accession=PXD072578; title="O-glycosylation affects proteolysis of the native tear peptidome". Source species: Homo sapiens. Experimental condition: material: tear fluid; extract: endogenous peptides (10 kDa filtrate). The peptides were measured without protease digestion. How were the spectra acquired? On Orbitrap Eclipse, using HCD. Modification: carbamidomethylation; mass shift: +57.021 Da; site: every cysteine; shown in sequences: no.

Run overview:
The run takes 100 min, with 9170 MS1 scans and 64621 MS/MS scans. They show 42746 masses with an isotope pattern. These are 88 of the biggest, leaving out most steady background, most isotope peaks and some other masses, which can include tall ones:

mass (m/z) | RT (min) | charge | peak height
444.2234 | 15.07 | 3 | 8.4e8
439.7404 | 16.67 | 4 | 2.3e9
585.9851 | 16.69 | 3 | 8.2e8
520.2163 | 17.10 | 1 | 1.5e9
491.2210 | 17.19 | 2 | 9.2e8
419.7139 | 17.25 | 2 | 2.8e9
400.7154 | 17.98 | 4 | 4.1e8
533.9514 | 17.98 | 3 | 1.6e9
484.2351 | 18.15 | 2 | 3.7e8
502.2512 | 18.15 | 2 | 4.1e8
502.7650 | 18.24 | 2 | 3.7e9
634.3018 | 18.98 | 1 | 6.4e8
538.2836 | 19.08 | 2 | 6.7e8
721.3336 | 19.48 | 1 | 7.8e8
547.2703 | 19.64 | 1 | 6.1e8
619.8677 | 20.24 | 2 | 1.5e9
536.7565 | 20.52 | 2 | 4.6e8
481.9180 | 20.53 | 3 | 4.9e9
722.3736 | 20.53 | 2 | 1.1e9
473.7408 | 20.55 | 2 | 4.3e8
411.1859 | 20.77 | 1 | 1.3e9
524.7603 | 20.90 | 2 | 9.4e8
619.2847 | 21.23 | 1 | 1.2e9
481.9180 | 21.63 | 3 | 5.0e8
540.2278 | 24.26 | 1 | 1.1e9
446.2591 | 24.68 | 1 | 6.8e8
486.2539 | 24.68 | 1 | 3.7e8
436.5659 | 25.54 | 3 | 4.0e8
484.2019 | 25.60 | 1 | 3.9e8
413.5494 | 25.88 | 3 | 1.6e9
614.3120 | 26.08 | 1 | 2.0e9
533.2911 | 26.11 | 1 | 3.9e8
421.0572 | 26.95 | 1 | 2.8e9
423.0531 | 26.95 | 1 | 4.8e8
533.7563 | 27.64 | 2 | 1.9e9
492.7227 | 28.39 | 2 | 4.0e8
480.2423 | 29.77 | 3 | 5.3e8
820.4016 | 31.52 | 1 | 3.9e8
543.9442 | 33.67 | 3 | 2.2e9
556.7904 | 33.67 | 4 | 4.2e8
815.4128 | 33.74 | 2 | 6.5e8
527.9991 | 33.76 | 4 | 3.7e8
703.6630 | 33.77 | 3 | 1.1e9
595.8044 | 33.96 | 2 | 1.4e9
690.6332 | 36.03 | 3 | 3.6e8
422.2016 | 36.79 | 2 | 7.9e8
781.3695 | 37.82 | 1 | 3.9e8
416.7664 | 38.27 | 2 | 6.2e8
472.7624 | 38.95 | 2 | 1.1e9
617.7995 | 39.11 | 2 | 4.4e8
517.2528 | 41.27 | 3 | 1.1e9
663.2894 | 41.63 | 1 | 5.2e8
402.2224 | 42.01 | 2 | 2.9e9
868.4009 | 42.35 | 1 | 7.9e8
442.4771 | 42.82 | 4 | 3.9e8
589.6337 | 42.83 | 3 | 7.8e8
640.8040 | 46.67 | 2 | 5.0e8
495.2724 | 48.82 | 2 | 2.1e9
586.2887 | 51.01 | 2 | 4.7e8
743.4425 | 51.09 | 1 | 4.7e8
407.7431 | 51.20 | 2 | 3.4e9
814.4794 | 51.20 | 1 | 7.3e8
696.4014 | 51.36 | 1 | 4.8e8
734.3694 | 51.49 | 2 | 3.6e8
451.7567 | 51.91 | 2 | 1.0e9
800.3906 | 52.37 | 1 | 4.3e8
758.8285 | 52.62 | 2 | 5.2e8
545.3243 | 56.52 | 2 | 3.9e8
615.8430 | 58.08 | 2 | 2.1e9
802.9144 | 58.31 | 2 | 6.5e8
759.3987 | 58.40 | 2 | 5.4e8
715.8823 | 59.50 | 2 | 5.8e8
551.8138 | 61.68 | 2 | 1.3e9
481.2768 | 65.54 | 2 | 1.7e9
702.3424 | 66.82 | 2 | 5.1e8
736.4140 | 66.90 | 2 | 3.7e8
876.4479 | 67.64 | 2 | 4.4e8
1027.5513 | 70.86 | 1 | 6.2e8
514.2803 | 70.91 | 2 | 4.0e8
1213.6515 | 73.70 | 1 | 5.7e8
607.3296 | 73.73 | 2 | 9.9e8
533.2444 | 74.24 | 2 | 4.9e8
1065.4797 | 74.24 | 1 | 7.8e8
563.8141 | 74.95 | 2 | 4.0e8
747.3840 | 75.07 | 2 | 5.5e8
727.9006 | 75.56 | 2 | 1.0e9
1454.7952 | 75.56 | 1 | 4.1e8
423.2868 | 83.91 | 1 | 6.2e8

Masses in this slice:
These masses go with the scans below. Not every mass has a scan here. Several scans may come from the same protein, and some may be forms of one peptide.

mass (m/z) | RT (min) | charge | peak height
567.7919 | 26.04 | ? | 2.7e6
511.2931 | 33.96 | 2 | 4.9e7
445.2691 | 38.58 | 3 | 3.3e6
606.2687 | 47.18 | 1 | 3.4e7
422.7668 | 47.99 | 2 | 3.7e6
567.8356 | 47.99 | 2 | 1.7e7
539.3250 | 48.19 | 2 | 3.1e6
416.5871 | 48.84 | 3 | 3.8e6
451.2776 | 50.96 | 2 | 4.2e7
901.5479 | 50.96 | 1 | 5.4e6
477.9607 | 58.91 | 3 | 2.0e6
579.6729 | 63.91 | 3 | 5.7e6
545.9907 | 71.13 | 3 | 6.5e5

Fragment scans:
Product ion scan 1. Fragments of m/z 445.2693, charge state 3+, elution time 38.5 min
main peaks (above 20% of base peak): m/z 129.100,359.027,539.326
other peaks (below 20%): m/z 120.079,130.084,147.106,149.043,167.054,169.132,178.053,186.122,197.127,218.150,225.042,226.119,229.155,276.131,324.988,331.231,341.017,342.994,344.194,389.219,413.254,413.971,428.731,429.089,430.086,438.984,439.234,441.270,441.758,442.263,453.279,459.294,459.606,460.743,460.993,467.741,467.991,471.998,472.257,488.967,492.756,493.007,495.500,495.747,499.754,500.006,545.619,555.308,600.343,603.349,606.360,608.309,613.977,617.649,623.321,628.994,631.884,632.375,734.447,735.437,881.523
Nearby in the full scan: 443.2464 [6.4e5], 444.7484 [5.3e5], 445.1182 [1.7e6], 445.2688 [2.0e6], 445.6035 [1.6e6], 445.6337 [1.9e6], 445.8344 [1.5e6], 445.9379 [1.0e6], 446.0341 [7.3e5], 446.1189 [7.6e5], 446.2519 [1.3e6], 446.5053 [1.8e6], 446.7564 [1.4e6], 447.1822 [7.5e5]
Peak assignments: y2 (218.150), y3 (331.231), y4 (459.294), y5 (606.360), y6 (734.447), y7 (881.523), y7++ (441.270), y9++ (539.326), y11++ (631.884), b5 (453.279), b6 (600.343), y1-H2O (129.100), y1-NH3 (130.084), y4-NH3 (442.263), b3-H2O++ (120.079), PVF internal (344.194), FQL internal (389.219)
Proposed peptide: AGKPVFKFQLAK
How sure: near certain
Protein: Secretoglobin family 1D member 1 (SCGB1D1, O95968)

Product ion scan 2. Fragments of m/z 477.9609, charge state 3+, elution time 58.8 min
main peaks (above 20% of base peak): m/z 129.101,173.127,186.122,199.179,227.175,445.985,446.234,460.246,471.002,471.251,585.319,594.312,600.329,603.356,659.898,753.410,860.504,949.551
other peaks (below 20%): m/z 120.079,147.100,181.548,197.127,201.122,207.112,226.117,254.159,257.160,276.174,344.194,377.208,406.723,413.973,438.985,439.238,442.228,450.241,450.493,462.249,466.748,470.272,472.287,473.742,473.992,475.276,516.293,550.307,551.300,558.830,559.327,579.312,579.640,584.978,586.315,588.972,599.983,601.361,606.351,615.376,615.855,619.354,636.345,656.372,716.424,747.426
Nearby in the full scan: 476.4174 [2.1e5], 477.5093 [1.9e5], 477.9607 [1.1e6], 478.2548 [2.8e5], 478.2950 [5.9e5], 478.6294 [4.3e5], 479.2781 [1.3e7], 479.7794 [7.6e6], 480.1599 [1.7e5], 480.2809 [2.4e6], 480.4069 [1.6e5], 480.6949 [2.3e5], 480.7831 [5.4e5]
Peak assignments: y5 (606.351), y8 (949.551), y8++ (475.276), y11++ (603.356), y12++ (659.898), b2 (227.175), b11++ (615.376), y10-NH3++ (559.327), a2 (199.179), parent-NH3+++ (472.287), AGK internal (257.160), FKFQ internal (551.300), imm F (120.079)
Proposed peptide: LLAGKPVFKFQLA
How sure: very likely
Protein: Secretoglobin family 1D member 1 (SCGB1D1, O95968)

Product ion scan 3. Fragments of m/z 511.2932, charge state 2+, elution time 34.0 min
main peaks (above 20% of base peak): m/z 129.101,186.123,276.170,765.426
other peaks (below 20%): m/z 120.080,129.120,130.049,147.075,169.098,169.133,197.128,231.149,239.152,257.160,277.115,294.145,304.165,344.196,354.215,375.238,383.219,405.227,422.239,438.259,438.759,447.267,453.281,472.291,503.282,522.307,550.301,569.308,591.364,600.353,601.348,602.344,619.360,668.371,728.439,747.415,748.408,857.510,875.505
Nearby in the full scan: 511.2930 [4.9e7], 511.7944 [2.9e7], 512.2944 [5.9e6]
Compared with scan 1, this peptide measures about 312.21 Da lighter. Shared peaks include that scan's b5 and b6. Shifted by that mass, divided by the ion's charge: scan 1's y4 to 147.075 (y1 here), y5 to 294.145 (y2 here), y6 to 422.239 (y3 here), y7 to 569.308 (y4 here), y9++ to 383.219 (y6++ here).
Peak assignments: y1 (147.075), y2 (294.145), y3 (422.239), y4 (569.308), y5 (668.371), y6 (765.426), y6++ (383.219), y7++ (447.267), b3 (257.160), b4 (354.215), b5 (453.281), b6 (600.353), b7 (728.439), b8 (875.505), b8++ (438.259), y1-NH3 (130.049), y2-NH3 (277.115), y6-NH3 (748.408), y7-NH3++ (438.759), b3-H2O (239.152), b4-NH3++ (169.098), b8-H2O (857.510), PVF internal (344.196), VFK internal (375.238), KPVF internal (472.291), VFKF internal (522.307), PVFKF internal (619.360), imm F (120.080)
Proposed peptide: AGKPVFKFQ
How sure: near certain
Protein: Secretoglobin family 1D member 1 (SCGB1D1, O95968)

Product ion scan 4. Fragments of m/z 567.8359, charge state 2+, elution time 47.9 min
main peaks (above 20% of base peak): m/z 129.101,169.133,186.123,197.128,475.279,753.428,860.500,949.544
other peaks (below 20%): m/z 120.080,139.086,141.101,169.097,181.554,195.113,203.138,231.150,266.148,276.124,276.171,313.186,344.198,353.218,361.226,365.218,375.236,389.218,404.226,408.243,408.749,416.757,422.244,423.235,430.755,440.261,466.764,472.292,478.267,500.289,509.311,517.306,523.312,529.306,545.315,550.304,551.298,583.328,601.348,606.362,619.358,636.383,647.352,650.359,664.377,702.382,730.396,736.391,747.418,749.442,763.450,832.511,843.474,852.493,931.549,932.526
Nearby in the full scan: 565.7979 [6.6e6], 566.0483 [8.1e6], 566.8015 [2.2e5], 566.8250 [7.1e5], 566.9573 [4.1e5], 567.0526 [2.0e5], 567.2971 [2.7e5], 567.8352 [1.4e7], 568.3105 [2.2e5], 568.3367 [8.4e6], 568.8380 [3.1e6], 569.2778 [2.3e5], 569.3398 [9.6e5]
Compared with scan 2, the neutral mass is about 297.20 Da lighter. The peaks in common include scan 2's y5, y8 and y8++. Shifted by that mass, divided by the ion's charge: that scan's b11++ to 466.764 (b8++ here).
Peak assignments: y2 (203.138), y4 (478.267), y5 (606.362), y6 (753.428), y7 (852.493), y8 (949.544), y8++ (475.279), b2 (186.123), b5 (529.306), b8 (932.526), b8++ (466.764), b9++ (523.312), y3-H2O (313.186), y6-NH3 (736.391), b2-NH3 (169.097), b3-NH3 (266.148), b4-NH3 (365.218), PV-CO internal (169.133), PV internal (197.128), FK internal (276.171), PVF internal (344.198), VFK internal (375.236), FQL internal (389.218), KFQ internal (404.226), FKF internal (423.235), KPVF internal (472.292), FKFQ internal (551.298), PVFKF internal (619.358), PVFKFQ internal (747.418), imm F (120.080)
Proposed peptide: GKPVFKFQLA
How sure: near certain
Protein: Secretoglobin family 1D member 1 (SCGB1D1, O95968)

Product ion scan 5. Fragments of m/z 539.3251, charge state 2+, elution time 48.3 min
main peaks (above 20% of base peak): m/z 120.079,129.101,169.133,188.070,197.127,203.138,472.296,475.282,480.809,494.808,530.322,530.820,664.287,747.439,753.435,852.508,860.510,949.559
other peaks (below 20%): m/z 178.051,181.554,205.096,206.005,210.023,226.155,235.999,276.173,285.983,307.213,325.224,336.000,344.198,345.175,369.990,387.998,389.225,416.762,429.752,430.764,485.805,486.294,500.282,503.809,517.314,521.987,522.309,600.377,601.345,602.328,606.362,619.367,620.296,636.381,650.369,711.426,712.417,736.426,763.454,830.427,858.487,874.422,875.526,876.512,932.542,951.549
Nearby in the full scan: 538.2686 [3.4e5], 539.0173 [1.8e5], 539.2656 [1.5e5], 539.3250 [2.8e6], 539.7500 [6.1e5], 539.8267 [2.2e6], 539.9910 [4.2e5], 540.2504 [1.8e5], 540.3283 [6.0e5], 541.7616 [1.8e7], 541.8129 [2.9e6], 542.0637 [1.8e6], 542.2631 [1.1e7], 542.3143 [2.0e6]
Against scan 4, the neutral mass is about 57.02 Da lighter. Recurring here: that scan's y2, y5, y6, y7, y8 and y8++. Shifted by that mass, divided by the ion's charge: that scan's b5 to 472.296 (b4 here), b9++ to 494.808 (b8++ here).
Peak assignments: y2 (203.138), y5 (606.362), y6 (753.435), y7 (852.508), y8 (949.559), y8++ (475.282), b2 (226.155), b3 (325.224), b4 (472.296), b5 (600.377), b7 (875.526), b8++ (494.808), y8-NH3 (932.542), b3-H2O (307.213), b7-NH3 (858.487), b7-NH3++ (429.752), b8-H2O++ (485.805), b8-NH3++ (486.294), parent-H2O++ (530.322), parent-NH3++ (530.820), FK internal (276.173), PVF internal (344.198), KFQL internal (517.314), VFKF internal (522.309), PVFKF internal (619.367), imm F (120.079)
Proposed peptide: KPVFKFQLA
How sure: near certain
Protein: Secretoglobin family 1D member 1 (SCGB1D1, O95968)

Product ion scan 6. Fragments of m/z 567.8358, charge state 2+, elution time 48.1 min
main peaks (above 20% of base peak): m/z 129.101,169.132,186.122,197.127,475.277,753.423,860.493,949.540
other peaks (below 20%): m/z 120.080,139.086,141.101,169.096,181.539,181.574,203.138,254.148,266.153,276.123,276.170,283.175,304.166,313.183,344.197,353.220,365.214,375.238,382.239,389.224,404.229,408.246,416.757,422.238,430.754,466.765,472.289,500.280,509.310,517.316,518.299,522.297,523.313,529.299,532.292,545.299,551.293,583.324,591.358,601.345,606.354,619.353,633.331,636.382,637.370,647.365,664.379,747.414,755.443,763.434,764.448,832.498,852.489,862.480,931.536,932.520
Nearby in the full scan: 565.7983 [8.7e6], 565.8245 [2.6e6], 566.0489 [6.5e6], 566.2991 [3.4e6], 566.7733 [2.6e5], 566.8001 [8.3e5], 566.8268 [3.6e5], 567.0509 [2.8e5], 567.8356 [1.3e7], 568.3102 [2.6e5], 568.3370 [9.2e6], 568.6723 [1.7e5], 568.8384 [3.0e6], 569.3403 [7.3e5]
The same precursor as scan 4 and at about the same time. The peaks in common include scan 4's b8++, b9++, y2, y5, y6, y7, y8 and y8++.
Peak assignments: y2 (203.138), y5 (606.354), y6 (753.423), y7 (852.489), y8 (949.540), y8++ (475.277), b2 (186.122), b3 (283.175), b4 (382.239), b5 (529.299), b8 (932.520), b8++ (466.765), b9++ (523.313), y3-H2O (313.183), b2-NH3 (169.096), b3-NH3 (266.153), b4-NH3 (365.214), PV-CO internal (169.132), PV internal (197.127), FK internal (276.170), PVF internal (344.197), VFK internal (375.238), KPVF internal (472.289), FKFQ internal (551.293), PVFKF internal (619.353), PVFKFQ internal (747.414), imm F (120.080)
Proposed peptide: GKPVFKFQLA
How sure: near certain
Protein: Secretoglobin family 1D member 1 (SCGB1D1, O95968)

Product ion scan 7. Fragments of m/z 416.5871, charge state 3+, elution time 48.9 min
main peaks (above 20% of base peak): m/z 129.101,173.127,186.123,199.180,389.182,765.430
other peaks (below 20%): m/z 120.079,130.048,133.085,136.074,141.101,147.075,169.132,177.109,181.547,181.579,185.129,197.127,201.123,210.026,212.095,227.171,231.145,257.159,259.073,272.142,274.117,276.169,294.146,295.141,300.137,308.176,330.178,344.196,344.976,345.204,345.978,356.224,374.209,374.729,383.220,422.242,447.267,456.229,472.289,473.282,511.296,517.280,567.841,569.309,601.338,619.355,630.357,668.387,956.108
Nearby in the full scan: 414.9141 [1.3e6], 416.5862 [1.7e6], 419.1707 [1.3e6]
Compared with scan 2, this peptide measures about 184.12 Da lighter. Shifted by that mass, divided by the ion's charge: scan 2's y8 to 765.430 (y6 here), y8++ to 383.220 (y6++ here), y11++ to 511.296 (y9++ here), y12++ to 567.841 (y10++ here).
Peak assignments: y1 (147.075), y2 (294.146), y3 (422.242), y4 (569.309), y5 (668.387), y6 (765.430), y6++ (383.220), y7++ (447.267), y9++ (511.296), y10++ (567.841), y1-NH3 (130.048), a2 (199.180), AGK internal (257.159), PVF internal (344.196), imm F (120.079)
Proposed peptide: LLAGKPVFKFQ
How sure: near certain
Protein: Secretoglobin family 1D member 1 (SCGB1D1, O95968)

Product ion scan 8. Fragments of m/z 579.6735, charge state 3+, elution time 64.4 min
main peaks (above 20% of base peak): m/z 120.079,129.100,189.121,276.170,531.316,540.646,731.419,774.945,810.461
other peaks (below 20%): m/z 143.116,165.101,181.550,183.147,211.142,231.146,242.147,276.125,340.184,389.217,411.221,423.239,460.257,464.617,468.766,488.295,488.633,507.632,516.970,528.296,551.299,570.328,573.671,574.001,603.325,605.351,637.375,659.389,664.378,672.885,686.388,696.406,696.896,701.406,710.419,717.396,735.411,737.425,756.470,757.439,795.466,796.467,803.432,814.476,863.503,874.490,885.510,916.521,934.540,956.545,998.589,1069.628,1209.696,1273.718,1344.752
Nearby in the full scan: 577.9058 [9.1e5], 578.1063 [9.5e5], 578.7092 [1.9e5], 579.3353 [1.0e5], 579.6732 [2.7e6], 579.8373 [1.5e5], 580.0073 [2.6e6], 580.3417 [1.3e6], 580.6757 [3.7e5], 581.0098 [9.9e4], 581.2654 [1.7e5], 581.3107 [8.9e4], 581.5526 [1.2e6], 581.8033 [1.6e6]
Peak assignments: y2 (189.121), y5 (528.296), y8 (874.490), y13++ (731.419), y14++ (795.466), b2 (276.170), b3 (423.239), b4 (551.299), b5 (664.378), b6 (735.411), b7 (863.503), b10 (1209.696), b10++ (605.351), b12++ (710.419), b13++ (774.945), b14++ (810.461), b6-H2O (717.396), b12-H2O++ (701.406), parent-H2O+++ (573.671), parent-NH3+++ (574.001), PL-CO internal (183.147), PL internal (211.142), QL internal (242.147), PLE internal (340.184), FQL internal (389.217), APLE internal (411.221), imm F (120.079)
Proposed peptide: FKFQLAKFKAPLEAV
How sure: near certain
Protein: Secretoglobin family 1D member 1 (SCGB1D1, O95968)

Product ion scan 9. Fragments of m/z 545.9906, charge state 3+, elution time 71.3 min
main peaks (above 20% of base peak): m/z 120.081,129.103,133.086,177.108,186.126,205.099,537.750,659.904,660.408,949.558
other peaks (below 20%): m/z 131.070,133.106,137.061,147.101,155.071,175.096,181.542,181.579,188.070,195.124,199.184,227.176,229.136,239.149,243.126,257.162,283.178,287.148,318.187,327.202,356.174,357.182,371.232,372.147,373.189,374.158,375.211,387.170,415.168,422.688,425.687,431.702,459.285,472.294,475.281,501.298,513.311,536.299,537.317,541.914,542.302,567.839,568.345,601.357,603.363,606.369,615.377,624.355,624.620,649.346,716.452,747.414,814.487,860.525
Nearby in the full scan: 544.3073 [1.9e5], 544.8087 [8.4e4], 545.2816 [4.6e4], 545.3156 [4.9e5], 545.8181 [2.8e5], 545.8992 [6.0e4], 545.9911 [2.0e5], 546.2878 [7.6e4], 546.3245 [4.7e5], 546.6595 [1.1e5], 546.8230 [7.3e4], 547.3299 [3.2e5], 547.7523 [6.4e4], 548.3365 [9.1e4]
Relative to scan 2, this peptide measures about 204.09 Da heavier. Recurring here: scan 2's y8, y8++, y11++ and y12++.
Peak assignments: y5 (606.369), y8 (949.558), y8++ (475.281), y10++ (567.839), y11++ (603.363), y12++ (659.904), y13++ (716.452), b2 (205.099), b3 (318.187), AGK internal (257.162), GKP internal (283.178), KPVF internal (472.294), imm F (120.081), y10++ isotope (568.345), y12++ isotope (660.408)
Proposed peptide: GFLLAGKPVFKFQLA
How sure: very likely
Protein: Secretoglobin family 1D member 1 (SCGB1D1, O95968)

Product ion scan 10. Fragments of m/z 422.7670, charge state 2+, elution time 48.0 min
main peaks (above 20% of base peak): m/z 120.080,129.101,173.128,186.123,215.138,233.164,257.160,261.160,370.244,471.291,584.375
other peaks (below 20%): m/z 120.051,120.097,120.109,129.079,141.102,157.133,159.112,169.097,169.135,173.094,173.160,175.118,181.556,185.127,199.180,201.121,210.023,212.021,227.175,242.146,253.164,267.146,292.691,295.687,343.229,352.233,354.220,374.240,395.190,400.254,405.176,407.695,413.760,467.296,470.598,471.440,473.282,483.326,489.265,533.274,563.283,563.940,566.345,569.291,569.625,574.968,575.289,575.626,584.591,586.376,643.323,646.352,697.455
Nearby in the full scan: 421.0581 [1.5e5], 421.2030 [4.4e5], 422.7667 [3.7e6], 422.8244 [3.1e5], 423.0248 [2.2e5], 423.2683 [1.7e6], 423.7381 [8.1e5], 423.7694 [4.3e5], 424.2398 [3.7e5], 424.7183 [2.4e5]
Peak assignments: y2 (215.138), y3 (343.229), y4 (400.254), y5 (471.291), y6 (584.375), y6++ (292.691), y7 (697.455), b2 (261.160), b3 (374.240), a2 (233.164), parent-H2O++ (413.760), LA-CO internal (157.133), LA internal (185.127), GK internal (186.123), LL-CO internal (199.180), LL internal (227.175), AGK internal (257.160), LAGK internal (370.244), imm F (120.080)
Proposed peptide: FLLAGKPV
How sure: near certain
Protein: Secretoglobin family 1D member 1 (SCGB1D1, O95968)

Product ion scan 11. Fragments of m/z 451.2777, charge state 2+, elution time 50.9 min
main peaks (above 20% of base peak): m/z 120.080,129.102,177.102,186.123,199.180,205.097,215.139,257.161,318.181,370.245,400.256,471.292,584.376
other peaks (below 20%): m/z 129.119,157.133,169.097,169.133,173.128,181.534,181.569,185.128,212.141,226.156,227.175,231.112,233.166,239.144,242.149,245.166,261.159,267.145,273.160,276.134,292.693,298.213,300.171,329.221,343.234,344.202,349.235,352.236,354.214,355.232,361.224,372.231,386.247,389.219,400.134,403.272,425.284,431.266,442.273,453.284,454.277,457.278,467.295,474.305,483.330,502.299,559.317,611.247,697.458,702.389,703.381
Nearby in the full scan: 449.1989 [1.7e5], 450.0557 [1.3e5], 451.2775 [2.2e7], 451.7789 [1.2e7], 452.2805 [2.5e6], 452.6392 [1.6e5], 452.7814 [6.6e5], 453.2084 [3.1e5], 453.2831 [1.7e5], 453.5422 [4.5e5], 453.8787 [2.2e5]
Compared with scan 10, the neutral mass is about 57.02 Da heavier. Shared peaks include that scan's y2, y3, y4, y5, y6, y6++ and y7. Moved by the same mass: that scan's b2 to 318.181 (b3 here), b3 to 431.266 (b4 here).
Peak assignments: y2 (215.139), y3 (343.234), y4 (400.256), y5 (471.292), y6 (584.376), y6++ (292.693), y7 (697.458), y7++ (349.235), b2 (205.097), b3 (318.181), b4 (431.266), b5 (502.299), b6 (559.317), b3-H2O (300.171), a2 (177.102), a4 (403.272), a5 (474.305), parent-H2O++ (442.273), LA-CO internal (157.133), LA internal (185.128), GK internal (186.123), LL-CO internal (199.180), KP internal (226.156), LL internal (227.175), FL-CO internal (233.166), LAG internal (242.149), AGK internal (257.161), FL internal (261.159), LLA internal (298.213), AGKP internal (354.214), LLAG internal (355.232), LAGK internal (370.245), imm F (120.080)
Proposed peptide: GFLLAGKPV
How sure: near certain
Protein: Secretoglobin family 1D member 1 (SCGB1D1, O95968)

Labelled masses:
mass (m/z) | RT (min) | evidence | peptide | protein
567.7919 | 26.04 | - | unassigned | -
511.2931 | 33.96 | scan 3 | AGKPVFKFQ | SCGB1D1
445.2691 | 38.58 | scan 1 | AGKPVFKFQLAK | SCGB1D1
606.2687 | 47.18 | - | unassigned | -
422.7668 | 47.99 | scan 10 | FLLAGKPV | SCGB1D1
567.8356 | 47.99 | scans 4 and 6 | GKPVFKFQLA | SCGB1D1
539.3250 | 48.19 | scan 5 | KPVFKFQLA | SCGB1D1
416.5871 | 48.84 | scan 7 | LLAGKPVFKFQ | SCGB1D1
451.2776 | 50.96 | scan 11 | GFLLAGKPV | SCGB1D1
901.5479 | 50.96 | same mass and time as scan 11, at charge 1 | GFLLAGKPV | SCGB1D1
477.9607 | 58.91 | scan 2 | LLAGKPVFKFQLA | SCGB1D1
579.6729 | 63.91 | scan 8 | FKFQLAKFKAPLEAV | SCGB1D1
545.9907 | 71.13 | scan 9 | GFLLAGKPVFKFQLA | SCGB1D1

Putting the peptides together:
- Scans 1, 2, 3, 4, 5, 6, 7, 8, 9, 10 and 11: 10 peptides of Secretoglobin family 1D member 1 (SCGB1D1, O95968). These scans cover residues 33-56 of its 90 residues.